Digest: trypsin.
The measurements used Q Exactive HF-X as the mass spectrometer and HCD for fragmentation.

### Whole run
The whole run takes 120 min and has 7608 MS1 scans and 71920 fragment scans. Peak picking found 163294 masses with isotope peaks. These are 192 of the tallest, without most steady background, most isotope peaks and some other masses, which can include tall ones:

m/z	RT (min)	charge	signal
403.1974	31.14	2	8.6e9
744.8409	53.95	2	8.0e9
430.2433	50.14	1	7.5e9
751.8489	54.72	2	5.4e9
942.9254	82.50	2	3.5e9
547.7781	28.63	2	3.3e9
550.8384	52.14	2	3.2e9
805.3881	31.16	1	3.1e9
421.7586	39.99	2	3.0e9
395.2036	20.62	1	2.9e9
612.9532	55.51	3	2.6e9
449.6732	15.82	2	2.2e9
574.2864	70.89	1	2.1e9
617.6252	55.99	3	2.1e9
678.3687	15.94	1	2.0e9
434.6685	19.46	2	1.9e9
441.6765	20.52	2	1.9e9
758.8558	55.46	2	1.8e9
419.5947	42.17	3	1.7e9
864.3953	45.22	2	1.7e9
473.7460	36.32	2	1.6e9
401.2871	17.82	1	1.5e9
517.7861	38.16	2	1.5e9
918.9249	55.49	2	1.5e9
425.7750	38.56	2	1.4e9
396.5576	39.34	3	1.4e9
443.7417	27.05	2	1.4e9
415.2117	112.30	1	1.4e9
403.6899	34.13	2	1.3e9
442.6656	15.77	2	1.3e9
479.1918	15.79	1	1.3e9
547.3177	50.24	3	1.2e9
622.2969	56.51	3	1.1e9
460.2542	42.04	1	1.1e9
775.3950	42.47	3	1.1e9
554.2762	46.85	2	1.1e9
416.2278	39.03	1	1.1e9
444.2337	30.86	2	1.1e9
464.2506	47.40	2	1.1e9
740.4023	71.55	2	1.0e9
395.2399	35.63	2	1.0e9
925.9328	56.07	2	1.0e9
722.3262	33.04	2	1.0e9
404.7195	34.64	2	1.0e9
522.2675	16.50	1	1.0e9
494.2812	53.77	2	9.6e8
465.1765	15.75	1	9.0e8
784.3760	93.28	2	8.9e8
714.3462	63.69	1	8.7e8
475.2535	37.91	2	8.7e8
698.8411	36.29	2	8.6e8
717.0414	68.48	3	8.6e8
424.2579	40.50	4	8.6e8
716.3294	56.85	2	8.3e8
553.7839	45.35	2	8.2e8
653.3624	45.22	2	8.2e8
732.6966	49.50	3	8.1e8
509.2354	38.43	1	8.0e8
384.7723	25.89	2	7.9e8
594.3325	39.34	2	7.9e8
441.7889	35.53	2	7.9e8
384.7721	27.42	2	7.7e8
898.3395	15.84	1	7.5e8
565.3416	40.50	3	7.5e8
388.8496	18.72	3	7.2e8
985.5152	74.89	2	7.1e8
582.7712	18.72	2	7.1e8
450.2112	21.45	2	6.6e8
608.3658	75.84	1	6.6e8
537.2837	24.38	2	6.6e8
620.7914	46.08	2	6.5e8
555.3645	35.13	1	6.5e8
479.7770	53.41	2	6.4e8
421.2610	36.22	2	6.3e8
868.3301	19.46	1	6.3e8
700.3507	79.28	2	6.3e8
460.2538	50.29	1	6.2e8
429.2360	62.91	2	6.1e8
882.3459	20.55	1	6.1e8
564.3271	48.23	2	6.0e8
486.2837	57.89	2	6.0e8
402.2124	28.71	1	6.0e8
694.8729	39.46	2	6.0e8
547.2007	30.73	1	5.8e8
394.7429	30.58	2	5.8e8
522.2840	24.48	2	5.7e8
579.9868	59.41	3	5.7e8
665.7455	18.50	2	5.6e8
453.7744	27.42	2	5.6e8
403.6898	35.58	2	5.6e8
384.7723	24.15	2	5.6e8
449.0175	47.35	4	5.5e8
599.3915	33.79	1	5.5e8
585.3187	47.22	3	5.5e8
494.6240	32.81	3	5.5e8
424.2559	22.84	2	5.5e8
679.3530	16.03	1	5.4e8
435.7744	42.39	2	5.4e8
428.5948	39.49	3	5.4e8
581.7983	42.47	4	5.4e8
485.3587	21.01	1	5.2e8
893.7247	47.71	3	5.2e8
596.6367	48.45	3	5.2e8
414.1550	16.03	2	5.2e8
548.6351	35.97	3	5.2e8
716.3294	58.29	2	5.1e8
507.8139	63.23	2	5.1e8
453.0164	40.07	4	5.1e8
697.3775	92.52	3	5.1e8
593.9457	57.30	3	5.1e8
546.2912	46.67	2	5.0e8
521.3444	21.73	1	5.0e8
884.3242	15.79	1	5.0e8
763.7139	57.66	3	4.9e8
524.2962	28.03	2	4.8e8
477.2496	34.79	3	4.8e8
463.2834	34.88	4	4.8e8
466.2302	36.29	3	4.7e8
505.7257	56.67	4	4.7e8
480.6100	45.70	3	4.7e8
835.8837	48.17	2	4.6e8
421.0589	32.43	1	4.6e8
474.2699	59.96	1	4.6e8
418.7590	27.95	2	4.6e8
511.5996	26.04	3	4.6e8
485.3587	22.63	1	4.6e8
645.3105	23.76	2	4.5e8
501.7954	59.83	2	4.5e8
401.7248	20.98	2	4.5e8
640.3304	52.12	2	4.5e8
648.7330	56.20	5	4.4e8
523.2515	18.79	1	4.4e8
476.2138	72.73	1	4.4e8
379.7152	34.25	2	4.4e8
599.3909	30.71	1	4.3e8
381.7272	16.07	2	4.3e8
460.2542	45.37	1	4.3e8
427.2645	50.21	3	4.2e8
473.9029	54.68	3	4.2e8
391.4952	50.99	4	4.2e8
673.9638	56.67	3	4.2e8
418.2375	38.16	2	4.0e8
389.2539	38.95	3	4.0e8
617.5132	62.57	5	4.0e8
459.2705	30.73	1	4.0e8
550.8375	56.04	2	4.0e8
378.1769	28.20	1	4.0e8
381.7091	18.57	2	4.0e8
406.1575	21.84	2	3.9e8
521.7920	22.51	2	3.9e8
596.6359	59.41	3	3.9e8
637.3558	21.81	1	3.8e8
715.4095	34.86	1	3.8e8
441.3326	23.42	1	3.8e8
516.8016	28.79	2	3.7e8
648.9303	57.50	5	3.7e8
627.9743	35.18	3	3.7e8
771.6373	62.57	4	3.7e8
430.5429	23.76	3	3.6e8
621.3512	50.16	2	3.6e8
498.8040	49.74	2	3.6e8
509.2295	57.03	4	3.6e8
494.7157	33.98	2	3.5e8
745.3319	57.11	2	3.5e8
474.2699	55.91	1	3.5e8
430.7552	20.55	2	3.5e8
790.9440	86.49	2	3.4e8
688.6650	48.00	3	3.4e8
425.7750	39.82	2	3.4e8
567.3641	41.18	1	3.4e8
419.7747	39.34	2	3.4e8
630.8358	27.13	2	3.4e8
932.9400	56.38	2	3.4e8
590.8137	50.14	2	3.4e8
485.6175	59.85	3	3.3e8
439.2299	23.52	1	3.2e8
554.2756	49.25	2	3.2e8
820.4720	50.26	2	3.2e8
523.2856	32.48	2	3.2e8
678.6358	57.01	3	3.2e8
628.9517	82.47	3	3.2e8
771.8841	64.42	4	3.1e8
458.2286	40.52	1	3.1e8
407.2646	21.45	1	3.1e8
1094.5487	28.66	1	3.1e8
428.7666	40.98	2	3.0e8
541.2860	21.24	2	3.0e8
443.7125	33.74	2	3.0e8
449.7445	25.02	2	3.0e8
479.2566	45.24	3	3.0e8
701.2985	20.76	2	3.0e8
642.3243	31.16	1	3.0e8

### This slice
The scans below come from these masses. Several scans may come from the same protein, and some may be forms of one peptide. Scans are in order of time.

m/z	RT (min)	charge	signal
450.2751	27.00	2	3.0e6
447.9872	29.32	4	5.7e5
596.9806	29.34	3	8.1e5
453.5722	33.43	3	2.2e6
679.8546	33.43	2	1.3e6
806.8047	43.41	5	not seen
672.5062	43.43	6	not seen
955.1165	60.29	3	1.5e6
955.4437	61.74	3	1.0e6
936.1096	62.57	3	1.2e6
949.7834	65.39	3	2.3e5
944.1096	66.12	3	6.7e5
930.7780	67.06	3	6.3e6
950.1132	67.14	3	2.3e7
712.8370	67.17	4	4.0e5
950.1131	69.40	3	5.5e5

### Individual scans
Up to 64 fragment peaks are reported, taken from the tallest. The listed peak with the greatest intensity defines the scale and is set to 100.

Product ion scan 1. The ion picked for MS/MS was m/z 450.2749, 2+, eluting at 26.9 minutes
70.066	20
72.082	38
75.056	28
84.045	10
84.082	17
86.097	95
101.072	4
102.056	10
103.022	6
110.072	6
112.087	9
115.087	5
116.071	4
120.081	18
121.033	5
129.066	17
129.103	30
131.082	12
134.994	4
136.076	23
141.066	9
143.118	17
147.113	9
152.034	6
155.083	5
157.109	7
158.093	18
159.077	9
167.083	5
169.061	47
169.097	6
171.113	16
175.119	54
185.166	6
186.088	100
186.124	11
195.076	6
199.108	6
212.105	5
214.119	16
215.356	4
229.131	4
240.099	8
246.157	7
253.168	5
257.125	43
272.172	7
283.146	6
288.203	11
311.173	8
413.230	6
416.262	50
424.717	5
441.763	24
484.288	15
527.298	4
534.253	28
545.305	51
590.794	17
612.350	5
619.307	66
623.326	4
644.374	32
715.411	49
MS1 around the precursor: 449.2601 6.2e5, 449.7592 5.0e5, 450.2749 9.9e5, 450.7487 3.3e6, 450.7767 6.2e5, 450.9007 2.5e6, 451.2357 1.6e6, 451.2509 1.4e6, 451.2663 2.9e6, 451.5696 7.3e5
Ion assignments:
y1	175.119
y2	288.203
y3	416.262
y5	644.374
b4	484.288
b5	612.350
y1-H2O	157.109
y1-NH3	158.093
parent-NH3 2+	441.763
Imm-V	72.082
Imm-Q-NH3	84.045
Imm-L/I	86.097
Imm-Q	101.072
Imm-R-NH3	112.087
Potential peptides:
* RVLDQIR - toss-up

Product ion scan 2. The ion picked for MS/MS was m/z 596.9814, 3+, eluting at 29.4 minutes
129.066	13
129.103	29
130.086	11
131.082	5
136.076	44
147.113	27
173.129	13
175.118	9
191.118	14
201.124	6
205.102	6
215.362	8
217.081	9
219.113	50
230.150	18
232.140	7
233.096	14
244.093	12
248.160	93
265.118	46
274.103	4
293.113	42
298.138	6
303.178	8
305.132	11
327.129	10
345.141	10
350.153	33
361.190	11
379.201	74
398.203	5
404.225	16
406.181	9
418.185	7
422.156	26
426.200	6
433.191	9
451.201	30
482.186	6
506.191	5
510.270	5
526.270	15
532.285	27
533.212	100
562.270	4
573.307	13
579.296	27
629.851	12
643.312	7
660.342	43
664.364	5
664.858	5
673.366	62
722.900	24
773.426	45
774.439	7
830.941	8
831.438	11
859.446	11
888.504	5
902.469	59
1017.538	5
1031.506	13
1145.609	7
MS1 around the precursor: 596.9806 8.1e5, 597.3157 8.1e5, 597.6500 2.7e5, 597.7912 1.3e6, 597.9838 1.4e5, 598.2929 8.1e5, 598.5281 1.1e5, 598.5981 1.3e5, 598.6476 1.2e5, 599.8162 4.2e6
Ion assignments:
y1	147.113
y7	888.504
y8	1017.538
y9	1145.609
y9 2+	573.307
y10 2+	629.851
y11 2+	673.366
y12 2+	722.900
y13 2+	773.426
y14 2+	830.941
y15 2+	859.446
b2	129.066
b3	244.093
b4	345.141
y1-H2O	129.103
y1-NH3	130.086
y11-H2O 2+	664.364
y11-NH3 2+	664.858
b4-H2O	327.129
b5-H2O	426.200
int GDT	274.103
y14 2+ isotope	831.438
Potential peptides:
* AGDTVSIQEC(cam)RPLSKK - near certain
Likely co-fragmented peptide: YEELQQTAGR, 2+, precursor 597.79. Ions: y1 175.118, y2 232.140, b2 293.113, y3 303.178, y4 404.225, b3 422.156, y5 532.285, y6 660.342, y8 902.469, y9 1031.506

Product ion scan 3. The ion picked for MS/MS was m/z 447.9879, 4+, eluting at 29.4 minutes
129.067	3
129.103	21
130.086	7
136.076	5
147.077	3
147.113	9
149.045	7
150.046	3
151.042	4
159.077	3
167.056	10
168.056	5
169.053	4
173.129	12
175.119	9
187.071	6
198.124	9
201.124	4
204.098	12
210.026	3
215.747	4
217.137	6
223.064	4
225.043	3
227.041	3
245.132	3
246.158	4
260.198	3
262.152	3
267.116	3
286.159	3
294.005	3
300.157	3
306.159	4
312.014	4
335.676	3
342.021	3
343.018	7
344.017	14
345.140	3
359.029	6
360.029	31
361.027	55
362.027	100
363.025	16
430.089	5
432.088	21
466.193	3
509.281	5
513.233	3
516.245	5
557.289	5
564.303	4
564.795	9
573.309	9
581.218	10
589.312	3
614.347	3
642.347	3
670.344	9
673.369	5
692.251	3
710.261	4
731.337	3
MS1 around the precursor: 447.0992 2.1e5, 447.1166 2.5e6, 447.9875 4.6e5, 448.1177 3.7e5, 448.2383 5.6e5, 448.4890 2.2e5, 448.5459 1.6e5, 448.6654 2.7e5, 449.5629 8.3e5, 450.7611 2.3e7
The same neutral mass as scan 2, in a different charge state and at about the same time. Recurring here: scan 2's b2, b4, y1, y9 2+ and y11 2+.
Ion assignments:
y1	147.113
y8 2+	509.281
y9 2+	573.309
y11 2+	673.369
b2	129.067
b4	345.140
y1-H2O	129.103
y1-NH3	130.086
y9-H2O 2+	564.303
y9-NH3 2+	564.795
b6-H2O	513.233
Potential peptides:
* AGDTVSIQEC(cam)RPLSKK - very likely

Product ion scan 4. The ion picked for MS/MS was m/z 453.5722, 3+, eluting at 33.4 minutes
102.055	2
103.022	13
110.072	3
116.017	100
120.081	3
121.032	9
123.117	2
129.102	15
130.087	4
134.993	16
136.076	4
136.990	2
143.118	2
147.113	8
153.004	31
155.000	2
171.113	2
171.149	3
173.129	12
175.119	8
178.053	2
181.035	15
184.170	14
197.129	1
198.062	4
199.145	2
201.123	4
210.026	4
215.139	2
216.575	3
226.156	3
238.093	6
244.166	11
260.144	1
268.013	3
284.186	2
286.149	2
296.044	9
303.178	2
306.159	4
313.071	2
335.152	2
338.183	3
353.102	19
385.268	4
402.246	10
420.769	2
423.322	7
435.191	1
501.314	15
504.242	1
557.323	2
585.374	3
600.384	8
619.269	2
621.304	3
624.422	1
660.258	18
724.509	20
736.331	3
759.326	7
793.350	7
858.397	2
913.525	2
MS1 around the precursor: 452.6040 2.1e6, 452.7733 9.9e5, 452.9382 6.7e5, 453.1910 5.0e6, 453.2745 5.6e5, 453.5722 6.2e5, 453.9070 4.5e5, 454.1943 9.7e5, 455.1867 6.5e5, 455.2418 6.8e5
Ion assignments:
y1	175.119
y2	303.178
y3	402.246
y4	501.314
y5	600.384
b6	660.258
b7	759.326
b8	858.397
y2-NH3	286.149
Potential peptides:
* RDDGTDVVVVQR - near certain

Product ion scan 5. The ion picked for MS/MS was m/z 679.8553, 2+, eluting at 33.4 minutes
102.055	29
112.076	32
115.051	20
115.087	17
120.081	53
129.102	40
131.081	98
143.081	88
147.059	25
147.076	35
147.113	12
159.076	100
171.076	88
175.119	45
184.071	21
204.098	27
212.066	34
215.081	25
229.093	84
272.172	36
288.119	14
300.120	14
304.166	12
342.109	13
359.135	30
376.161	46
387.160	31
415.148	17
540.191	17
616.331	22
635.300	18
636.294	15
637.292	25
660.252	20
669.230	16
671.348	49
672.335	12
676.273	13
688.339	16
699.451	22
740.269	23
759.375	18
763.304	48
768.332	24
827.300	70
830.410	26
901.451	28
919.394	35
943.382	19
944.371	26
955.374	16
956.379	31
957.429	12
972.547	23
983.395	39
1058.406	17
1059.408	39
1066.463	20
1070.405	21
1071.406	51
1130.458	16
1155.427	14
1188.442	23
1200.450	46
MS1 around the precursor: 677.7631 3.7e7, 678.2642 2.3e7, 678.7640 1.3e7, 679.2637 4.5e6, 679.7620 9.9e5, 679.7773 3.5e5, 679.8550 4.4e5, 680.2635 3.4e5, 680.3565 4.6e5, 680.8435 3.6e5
Ion assignments:
y1	175.119
y6	699.451
y9	972.547
b3	387.160
b6	660.252
parent-NH3 2+	671.348
Potential peptides:
* RDDGTDVVVVQR - very likely
Likely co-fragmented peptide: TTTGVAAAAAAEGGGR, 2+, precursor 680.84. Ions: y8 688.339, y9 759.375, y10 830.410, y11 901.451

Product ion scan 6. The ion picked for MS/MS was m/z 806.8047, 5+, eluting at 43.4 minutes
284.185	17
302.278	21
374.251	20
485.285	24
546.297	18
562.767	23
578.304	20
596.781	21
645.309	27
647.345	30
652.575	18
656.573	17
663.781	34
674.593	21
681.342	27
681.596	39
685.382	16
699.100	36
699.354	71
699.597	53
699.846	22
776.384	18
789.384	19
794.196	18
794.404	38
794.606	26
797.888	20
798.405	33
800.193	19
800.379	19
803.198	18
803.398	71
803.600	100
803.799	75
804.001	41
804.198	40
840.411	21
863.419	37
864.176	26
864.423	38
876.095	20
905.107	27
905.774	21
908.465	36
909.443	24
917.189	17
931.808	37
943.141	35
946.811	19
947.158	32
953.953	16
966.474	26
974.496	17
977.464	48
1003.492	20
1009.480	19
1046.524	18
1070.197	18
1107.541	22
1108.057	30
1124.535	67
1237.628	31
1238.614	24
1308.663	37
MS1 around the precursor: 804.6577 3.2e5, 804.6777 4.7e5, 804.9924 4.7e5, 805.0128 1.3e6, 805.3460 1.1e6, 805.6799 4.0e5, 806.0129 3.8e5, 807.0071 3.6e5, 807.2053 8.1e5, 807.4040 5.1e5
Ion assignments:
y5	546.297
y6	647.345
y7	776.384
y8	863.419
y9	977.464
y10	1124.535
y10 2+	562.767
y11	1237.628
y12	1308.663
y16 2+	840.411
y27 3+	946.811
y30 3+	1046.524
y31 3+	1070.197
b5	578.304
b11 2+	596.781
b21 2+	1107.541
b27 3+	931.808
parent-H2O 5+	803.198
parent-NH3 5+	803.398
parent-NH3 5+ isotope	803.600
parent-NH3 5+ 2nd isotope	803.799
parent-NH3 5+ 3rd isotope	804.001
y8 isotope	864.423
Potential peptides:
* HTKPNPM(ox)AGNQGGIVEREAPIHASNVAIFNSETGKADR - very likely

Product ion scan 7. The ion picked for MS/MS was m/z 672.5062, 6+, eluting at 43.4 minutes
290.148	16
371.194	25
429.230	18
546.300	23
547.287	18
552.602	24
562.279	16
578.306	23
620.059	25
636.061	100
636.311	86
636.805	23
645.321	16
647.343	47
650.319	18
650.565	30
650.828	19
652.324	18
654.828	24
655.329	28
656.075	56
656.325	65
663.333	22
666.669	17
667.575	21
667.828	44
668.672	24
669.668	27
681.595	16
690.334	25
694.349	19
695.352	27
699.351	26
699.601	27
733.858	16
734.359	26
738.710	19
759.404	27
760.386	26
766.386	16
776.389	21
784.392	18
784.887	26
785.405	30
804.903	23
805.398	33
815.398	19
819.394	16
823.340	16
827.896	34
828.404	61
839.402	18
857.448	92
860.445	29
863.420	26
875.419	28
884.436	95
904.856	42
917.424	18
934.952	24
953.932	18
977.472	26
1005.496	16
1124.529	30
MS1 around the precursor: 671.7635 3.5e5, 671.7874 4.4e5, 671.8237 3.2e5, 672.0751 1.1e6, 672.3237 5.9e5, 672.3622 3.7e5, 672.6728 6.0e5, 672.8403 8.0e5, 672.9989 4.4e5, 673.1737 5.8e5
The same neutral mass as scan 6, at another charge and at about the same time. The peaks in common include scan 6's b5, y5, y6, y7, y8, y9 and y10.
Ion assignments:
y2	290.148
y5	546.300
y6	647.343
y7	776.389
y8	863.420
y9	977.472
y10	1124.529
y12 2+	654.828
y15 2+	804.903
b5	578.306
b19 3+	668.672
b21 3+	738.710
b22 3+	784.392
y13-H2O 2+	695.352
y19-NH3 2+	1005.496
b8-H2O	875.419
b16-H2O 2+	815.398
parent-NH3 6+	669.668
y12 2+ isotope	655.329
Potential peptides:
* HTKPNPM(ox)AGNQGGIVEREAPIHASNVAIFNSETGKADR - very likely

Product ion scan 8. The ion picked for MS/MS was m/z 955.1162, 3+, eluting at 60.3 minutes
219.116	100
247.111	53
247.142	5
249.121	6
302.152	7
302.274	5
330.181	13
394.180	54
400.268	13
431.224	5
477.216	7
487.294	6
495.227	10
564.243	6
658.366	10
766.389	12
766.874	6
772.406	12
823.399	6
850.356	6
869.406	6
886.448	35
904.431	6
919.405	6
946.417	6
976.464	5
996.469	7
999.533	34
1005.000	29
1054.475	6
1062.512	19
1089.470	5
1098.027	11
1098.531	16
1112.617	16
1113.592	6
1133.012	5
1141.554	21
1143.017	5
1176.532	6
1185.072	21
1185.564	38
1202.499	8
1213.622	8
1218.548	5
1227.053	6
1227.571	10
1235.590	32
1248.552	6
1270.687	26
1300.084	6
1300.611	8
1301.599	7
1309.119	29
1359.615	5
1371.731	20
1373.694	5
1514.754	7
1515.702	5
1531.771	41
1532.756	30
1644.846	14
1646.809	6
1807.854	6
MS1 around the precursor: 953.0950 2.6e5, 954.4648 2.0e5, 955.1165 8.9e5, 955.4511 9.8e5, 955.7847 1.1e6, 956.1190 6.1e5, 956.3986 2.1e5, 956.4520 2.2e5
Ion assignments:
y3	400.268
y4	487.294
y6	658.366
y7	772.406
y8	886.448
y9	999.533
y10	1112.617
y12	1270.687
y13	1371.731
y14	1531.771
y14 2+	766.389
y15	1644.846
y19 2+	1005.000
y20 2+	1062.512
y21 2+	1098.027
y22 2+	1141.554
y23 2+	1185.072
y24 2+	1235.590
y25 2+	1309.119
b2	247.111
b3	394.180
b4	495.227
y14-NH3	1514.754
y25-NH3 2+	1300.611
b3-CH4SO	330.181
b4-H2O	477.216
b5-H2O	564.243
a2	219.116
int VF	247.142
int FT	249.121
y21 2+ isotope	1098.531
y23 2+ isotope	1185.564
Potential peptides:
* M(ox)VFTSSADGGSYIC(cam)TGTLLNNGNSPKR - near certain

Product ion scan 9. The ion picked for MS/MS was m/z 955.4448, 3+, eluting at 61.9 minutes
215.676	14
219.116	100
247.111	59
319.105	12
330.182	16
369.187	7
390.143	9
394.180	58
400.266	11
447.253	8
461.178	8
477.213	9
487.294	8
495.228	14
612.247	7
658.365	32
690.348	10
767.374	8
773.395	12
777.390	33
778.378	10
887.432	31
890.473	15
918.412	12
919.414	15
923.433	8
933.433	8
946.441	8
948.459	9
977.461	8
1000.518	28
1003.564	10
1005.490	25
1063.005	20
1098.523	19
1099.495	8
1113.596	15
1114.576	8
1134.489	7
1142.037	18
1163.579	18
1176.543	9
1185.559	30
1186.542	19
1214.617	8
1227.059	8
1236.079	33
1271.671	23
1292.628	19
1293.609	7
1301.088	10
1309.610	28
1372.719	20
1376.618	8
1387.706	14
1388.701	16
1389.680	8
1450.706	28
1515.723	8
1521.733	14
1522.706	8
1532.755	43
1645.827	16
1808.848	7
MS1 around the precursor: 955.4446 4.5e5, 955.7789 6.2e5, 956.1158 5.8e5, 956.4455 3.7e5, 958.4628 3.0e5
Relative to scan 8, this peptide measures about 0.99 Da heavier. Recurring here: that scan's b2, b3, b4, y3, y4 and y6. Shifted by that mass: that scan's y7 to 773.395, y8 to 887.432, y9 to 1000.518, y10 to 1113.596, y12 to 1271.671.
Ion assignments:
y3	400.266
y4	487.294
y6	658.365
y7	773.395
y8	887.432
y9	1000.518
y10	1113.596
y12	1271.671
y13	1372.719
y14	1532.755
y15	1645.827
y17 2+	948.459
y19 2+	1005.490
y20 2+	1063.005
y21 2+	1098.523
y22 2+	1142.037
y23 2+	1185.559
y24 2+	1236.079
y25 2+	1309.610
b2	247.111
b3	394.180
b4	495.228
y14-NH3	1515.723
y23-H2O 2+	1176.543
y24-H2O 2+	1227.059
y25-NH3 2+	1301.088
b3-CH4SO	330.182
b4-H2O	477.213
a2	219.116
int C(cam)TG	319.105
Potential peptides:
* M(ox)VFTSSADGGSYIC(cam)TGTLLNN(deam)GNSPKR - near certain

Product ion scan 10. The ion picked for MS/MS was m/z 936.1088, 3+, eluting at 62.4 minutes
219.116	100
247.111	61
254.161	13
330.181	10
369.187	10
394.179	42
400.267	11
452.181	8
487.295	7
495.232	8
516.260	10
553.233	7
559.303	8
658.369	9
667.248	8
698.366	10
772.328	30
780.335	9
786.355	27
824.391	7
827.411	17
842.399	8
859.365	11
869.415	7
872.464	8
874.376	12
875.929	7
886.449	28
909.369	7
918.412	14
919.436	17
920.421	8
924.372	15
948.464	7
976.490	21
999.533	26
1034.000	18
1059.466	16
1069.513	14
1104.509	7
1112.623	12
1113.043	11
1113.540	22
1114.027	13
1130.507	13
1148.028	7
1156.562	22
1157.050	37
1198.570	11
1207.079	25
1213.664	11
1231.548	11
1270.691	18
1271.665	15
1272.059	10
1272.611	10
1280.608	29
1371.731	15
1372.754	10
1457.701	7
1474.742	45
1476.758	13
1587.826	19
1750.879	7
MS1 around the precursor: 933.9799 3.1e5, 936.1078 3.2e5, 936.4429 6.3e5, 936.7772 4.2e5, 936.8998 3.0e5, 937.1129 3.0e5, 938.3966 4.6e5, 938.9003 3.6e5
Compared with scan 8, the neutral mass is about 57.02 Da lighter. The peaks in common include that scan's y3, y4, y6, y8, y9, y10, y12 and y13. Shifted by that mass, divided by the ion's charge: that scan's y14 to 1474.742, y15 to 1587.826, y19 2+ to 976.490, y20 2+ to 1034.000, y21 2+ to 1069.513.
Ion assignments:
y3	400.267
y4	487.295
y6	658.369
y8	886.449
y9	999.533
y10	1112.623
y11	1213.664
y12	1270.691
y13	1371.731
y14	1474.742
y15	1587.826
y16	1750.879
y19 2+	976.490
y20 2+	1034.000
y21 2+	1069.513
y22 2+	1113.043
y23 2+	1156.562
y24 2+	1207.079
y25 2+	1280.608
b2	247.111
b3	394.179
b4	495.232
y8-NH3	869.415
y14-NH3	1457.701
y22-NH3 2+	1104.509
y23-NH3 2+	1148.028
y24-NH3 2+	1198.570
b3-CH4SO	330.181
a2	219.116
y22 2+ isotope	1113.540
Potential peptides:
* M(ox)VFTSSADGGSYICTGTLLNNGNSPKR - near certain

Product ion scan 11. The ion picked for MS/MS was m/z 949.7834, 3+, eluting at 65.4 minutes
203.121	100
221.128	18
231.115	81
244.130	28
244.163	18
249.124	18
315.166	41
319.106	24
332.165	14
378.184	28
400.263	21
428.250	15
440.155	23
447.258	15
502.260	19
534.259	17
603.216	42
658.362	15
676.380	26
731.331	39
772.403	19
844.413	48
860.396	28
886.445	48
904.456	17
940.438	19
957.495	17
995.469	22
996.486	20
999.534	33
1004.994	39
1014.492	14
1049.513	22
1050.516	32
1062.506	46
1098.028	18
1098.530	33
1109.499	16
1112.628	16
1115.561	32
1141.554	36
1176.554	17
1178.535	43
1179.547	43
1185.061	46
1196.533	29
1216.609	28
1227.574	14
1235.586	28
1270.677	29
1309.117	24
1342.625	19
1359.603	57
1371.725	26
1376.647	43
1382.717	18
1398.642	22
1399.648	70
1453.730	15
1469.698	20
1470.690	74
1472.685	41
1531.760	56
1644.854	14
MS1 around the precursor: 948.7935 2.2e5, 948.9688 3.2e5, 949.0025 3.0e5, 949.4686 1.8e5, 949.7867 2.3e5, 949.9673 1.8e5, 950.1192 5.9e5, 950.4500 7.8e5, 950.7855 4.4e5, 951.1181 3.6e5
Against scan 8, the neutral mass is about 16.00 Da lighter. Recurring here: that scan's y15, y19 2+, y20 2+, y21 2+, y22 2+, y23 2+, y24 2+ and y25 2+. Shifted by that mass: scan 8's b2 to 231.115, b3 to 378.184.
Ion assignments:
y3	400.263
y6	658.362
y7	772.403
y8	886.445
y9	999.534
y10	1112.628
y12	1270.677
y13	1371.725
y14	1531.760
y15	1644.854
y16 2+	904.456
y19 2+	1004.994
y20 2+	1062.506
y21 2+	1098.028
y22 2+	1141.554
y23 2+	1185.061
y24 2+	1235.586
y25 2+	1309.117
b2	231.115
b3	378.184
y19-NH3 2+	996.486
y23-NH3 2+	1176.554
a2	203.121
int C(cam)TG	319.106
y21 2+ isotope	1098.530
Potential peptides:
* MVFTSSADGGSYIC(cam)TGTLLNNGNSPKR - near certain

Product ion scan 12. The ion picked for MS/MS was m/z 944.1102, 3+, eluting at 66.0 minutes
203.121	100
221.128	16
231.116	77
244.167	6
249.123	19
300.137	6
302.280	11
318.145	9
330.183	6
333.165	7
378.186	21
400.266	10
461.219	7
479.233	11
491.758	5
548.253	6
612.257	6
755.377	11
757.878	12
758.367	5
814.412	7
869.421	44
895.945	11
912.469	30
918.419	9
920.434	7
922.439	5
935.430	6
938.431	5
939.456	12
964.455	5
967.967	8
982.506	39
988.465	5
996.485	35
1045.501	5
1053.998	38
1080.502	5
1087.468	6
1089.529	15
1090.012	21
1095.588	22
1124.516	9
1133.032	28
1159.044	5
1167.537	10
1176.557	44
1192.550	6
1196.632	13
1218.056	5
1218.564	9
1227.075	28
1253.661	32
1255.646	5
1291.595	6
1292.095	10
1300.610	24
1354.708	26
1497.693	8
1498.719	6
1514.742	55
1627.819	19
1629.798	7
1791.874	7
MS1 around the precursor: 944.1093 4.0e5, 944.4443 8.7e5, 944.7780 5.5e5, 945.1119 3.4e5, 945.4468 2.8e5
Ion assignments:
y3	400.266
y7	755.377
y8	869.421
y9	982.506
y9 2+	491.758
y10	1095.588
y11	1196.632
y12	1253.661
y13	1354.708
y14	1514.742
y14 2+	757.878
y15	1627.819
y15 2+	814.412
y16 2+	895.945
y17 2+	939.456
y18 2+	967.967
y19 2+	996.485
y20 2+	1053.998
y21 2+	1089.529
y22 2+	1133.032
y23 2+	1176.557
y24 2+	1227.075
y25 2+	1300.610
b2	231.116
b3	378.186
b4	479.233
y14-NH3	1497.693
y20-NH3 2+	1045.501
y21-H2O 2+	1080.502
y22-NH3 2+	1124.516
y23-H2O 2+	1167.537
y24-H2O 2+	1218.056
y24-NH3 2+	1218.564
y25-H2O 2+	1291.595
y25-NH3 2+	1292.095
b4-H2O	461.219
b5-H2O	548.253
a2	203.121
parent-NH3 3+	938.431
int FT-CO	221.128
int FT	249.123
Potential peptides:
* MVFTSSADGGSYIC(cam)TGTLLNN(-nh3)GNSPKR - long shot
* MVFTSSADGGSYIC(cam)TGTLLNNGN(-nh3)SPKR - long shot
* MVFTSSADGGSYIC(cam)TGTLLN(-nh3)NGNSPKR - long shot
Positional isomers that this scan does not fully resolve.

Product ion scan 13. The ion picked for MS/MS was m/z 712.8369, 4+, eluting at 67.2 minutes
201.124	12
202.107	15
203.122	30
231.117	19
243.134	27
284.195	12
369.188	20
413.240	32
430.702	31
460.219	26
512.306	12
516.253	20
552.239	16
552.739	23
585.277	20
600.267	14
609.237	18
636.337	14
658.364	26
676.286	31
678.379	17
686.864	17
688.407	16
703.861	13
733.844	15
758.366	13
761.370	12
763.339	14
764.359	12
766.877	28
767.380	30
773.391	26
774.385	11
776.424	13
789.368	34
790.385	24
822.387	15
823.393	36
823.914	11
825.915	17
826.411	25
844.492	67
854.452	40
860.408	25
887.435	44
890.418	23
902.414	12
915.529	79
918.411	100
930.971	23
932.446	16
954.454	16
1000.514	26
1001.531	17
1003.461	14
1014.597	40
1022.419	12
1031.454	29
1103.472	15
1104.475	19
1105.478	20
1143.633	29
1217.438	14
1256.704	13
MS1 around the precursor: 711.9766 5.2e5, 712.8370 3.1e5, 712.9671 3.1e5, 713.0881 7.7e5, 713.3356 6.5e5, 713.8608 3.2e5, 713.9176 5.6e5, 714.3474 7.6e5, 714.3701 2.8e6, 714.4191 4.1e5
Against scan 11, this peptide measures about 0.99 Da heavier. The peaks in common include that scan's b2 and y6. Moved by the same mass: scan 11's y7 to 773.391, y8 to 887.435, y9 to 1000.514.
Ion assignments:
y6	658.364
y7	773.391
y8	887.435
y9	1000.514
y12 2+	636.337
y13 2+	686.864
y14 2+	766.877
b2	231.117
y14-NH3 2+	758.366
b11-H2O	1022.419
a2	203.122
y14 2+ isotope	767.380
Potential peptides:
* MVFTSSADGGSYIC(cam)TGTLLNN(deam)GNSPKR - very likely

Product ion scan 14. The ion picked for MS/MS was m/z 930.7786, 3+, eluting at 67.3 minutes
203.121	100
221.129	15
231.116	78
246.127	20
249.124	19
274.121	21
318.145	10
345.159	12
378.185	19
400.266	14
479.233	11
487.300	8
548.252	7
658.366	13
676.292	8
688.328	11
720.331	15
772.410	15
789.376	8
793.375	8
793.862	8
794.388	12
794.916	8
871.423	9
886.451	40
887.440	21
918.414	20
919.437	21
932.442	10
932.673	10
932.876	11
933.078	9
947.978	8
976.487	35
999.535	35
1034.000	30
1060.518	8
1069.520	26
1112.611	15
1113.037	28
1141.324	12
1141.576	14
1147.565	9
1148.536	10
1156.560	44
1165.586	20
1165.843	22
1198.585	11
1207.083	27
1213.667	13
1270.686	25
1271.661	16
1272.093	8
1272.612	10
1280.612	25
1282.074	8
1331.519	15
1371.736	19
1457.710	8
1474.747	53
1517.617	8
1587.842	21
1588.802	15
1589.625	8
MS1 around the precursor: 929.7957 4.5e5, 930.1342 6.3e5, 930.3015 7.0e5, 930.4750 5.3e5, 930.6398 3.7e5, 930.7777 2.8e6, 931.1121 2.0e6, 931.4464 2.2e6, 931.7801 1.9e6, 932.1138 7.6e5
Against scan 11, this peptide measures about 57.01 Da lighter. Recurring here: scan 11's y3, y6, y7, y8, y9, y10, y12 and y13. Shifted by that mass, divided by the ion's charge: that scan's y14 to 1474.747, y15 to 1587.842, y19 2+ to 976.487, y20 2+ to 1034.000, y21 2+ to 1069.520.
Ion assignments:
y3	400.266
y4	487.300
y6	658.366
y7	772.410
y8	886.451
y9	999.535
y10	1112.611
y11	1213.667
y12	1270.686
y13	1371.736
y14	1474.747
y15	1587.842
y18 2+	947.978
y19 2+	976.487
y20 2+	1034.000
y21 2+	1069.520
y22 2+	1113.037
y23 2+	1156.560
y24 2+	1207.083
y25 2+	1280.612
b2	231.116
b3	378.185
b4	479.233
y14-NH3	1457.710
y21-H2O 2+	1060.518
y25-NH3 2+	1272.093
b5-H2O	548.252
a2	203.121
int FT-CO	221.129
int FT	249.124
Potential peptides:
* MVFTSSADGGSYICTGTLLNNGNSPKR - near certain

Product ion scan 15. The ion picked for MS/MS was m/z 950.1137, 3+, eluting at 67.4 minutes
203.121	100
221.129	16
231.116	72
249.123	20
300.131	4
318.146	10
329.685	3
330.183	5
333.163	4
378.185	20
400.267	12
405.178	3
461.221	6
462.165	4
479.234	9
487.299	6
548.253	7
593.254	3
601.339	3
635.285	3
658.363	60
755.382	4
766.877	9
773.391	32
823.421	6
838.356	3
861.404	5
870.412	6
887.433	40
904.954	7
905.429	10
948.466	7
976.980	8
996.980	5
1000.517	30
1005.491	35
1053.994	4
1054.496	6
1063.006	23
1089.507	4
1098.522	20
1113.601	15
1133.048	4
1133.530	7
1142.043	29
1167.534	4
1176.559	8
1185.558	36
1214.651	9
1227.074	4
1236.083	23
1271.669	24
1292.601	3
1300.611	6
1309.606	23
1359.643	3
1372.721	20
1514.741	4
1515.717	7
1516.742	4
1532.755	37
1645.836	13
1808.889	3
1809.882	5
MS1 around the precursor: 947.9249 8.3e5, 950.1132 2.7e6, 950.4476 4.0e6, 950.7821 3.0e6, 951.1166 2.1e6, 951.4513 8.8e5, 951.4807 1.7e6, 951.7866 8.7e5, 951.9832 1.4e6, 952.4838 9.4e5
The same neutral mass as scan 13, at another charge and at about the same time. Recurring here: that scan's b2, y6, y7, y8, y9 and y14 2+.
Ion assignments:
y3	400.267
y4	487.299
y5	601.339
y6	658.363
y6 2+	329.685
y7	773.391
y8	887.433
y9	1000.517
y10	1113.601
y11	1214.651
y12	1271.669
y13	1372.721
y14	1532.755
y14 2+	766.877
y15	1645.836
y15 2+	823.421
y16	1808.889
y16 2+	904.954
y17 2+	948.466
y18 2+	976.980
y19 2+	1005.491
y20 2+	1063.006
y21 2+	1098.522
y22 2+	1142.043
y23 2+	1185.558
y24 2+	1236.083
y25 2+	1309.606
b2	231.116
b3	378.185
b4	479.234
y7-H2O	755.382
y8-NH3	870.412
y14-H2O	1514.741
y14-NH3	1515.717
y19-NH3 2+	996.980
y20-H2O 2+	1053.994
y20-NH3 2+	1054.496
y21-H2O 2+	1089.507
y22-NH3 2+	1133.530
y23-H2O 2+	1176.559
y24-H2O 2+	1227.074
y25-H2O 2+	1300.611
b4-H2O	461.221
b5-H2O	548.253
b6-H2O	635.285
a2	203.121
int FT-CO	221.129
int FT	249.123
y16 isotope	1809.882
Potential peptides:
* MVFTSSADGGSYIC(cam)TGTLLNN(deam)GNSPKR - near certain

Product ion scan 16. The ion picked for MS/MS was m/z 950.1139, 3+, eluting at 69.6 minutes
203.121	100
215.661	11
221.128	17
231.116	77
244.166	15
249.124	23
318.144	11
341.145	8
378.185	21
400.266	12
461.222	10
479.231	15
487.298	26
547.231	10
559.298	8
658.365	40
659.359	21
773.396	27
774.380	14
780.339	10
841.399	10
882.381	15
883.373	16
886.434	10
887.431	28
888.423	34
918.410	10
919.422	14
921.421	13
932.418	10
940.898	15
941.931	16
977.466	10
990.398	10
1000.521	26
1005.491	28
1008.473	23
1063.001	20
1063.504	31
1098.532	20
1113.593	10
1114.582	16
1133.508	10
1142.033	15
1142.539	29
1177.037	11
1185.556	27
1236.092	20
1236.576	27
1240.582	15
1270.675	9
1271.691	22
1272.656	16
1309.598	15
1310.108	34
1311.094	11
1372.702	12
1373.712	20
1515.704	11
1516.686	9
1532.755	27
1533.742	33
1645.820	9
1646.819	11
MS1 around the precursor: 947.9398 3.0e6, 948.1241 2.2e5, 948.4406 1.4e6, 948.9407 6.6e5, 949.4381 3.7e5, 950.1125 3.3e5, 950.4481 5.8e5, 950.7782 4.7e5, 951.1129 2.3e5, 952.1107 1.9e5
The same precursor as scan 15, but 2 min later. The peaks in common include scan 15's y15, y19 2+, y20 2+, y21 2+, y22 2+, y23 2+, y24 2+ and y25 2+.
Ion assignments:
y3	400.266
y4	487.298
y6	658.365
y7	773.396
y8	887.431
y9	1000.521
y10	1113.593
y12	1271.691
y13	1372.702
y14	1532.755
y15	1645.820
y19 2+	1005.491
y20 2+	1063.001
y21 2+	1098.532
y22 2+	1142.033
y23 2+	1185.556
y24 2+	1236.092
y25 2+	1309.598
b2	231.116
b3	378.185
b4	479.231
y14-NH3	1515.704
y22-NH3 2+	1133.508
y23-NH3 2+	1177.037
b4-H2O	461.222
a2	203.121
int FT-CO	221.128
int FT	249.124
y20 2+ isotope	1063.504
y22 2+ isotope	1142.539
y25 2+ isotope	1310.108
y13 isotope	1373.712
y15 isotope	1646.819
Potential peptides:
* MVFTSSADGGSYIC(cam)TGTLLNN(deam)GNSPKR - very likely

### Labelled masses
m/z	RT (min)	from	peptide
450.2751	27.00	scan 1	RVLDQIR (uncertain)
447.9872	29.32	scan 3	AGDTVSIQEC(cam)RPLSKK
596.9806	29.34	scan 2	AGDTVSIQEC(cam)RPLSKK
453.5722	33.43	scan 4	RDDGTDVVVVQR
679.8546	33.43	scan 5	RDDGTDVVVVQR
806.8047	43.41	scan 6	HTKPNPM(ox)AGNQGGIVEREAPIHASNVAIFNSETGKADR
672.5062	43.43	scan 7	HTKPNPM(ox)AGNQGGIVEREAPIHASNVAIFNSETGKADR
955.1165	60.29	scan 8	M(ox)VFTSSADGGSYIC(cam)TGTLLNNGNSPKR
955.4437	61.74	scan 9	M(ox)VFTSSADGGSYIC(cam)TGTLLNN(deam)GNSPKR
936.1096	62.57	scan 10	M(ox)VFTSSADGGSYICTGTLLNNGNSPKR
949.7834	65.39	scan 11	MVFTSSADGGSYIC(cam)TGTLLNNGNSPKR
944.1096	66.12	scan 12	MVFTSSADGGSYIC(cam)TGTLLNN(-nh3)GNSPKR (only a guess)
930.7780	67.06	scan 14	MVFTSSADGGSYICTGTLLNNGNSPKR
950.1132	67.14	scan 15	MVFTSSADGGSYIC(cam)TGTLLNN(deam)GNSPKR
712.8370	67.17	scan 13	MVFTSSADGGSYIC(cam)TGTLLNN(deam)GNSPKR
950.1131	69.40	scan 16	MVFTSSADGGSYIC(cam)TGTLLNN(deam)GNSPKR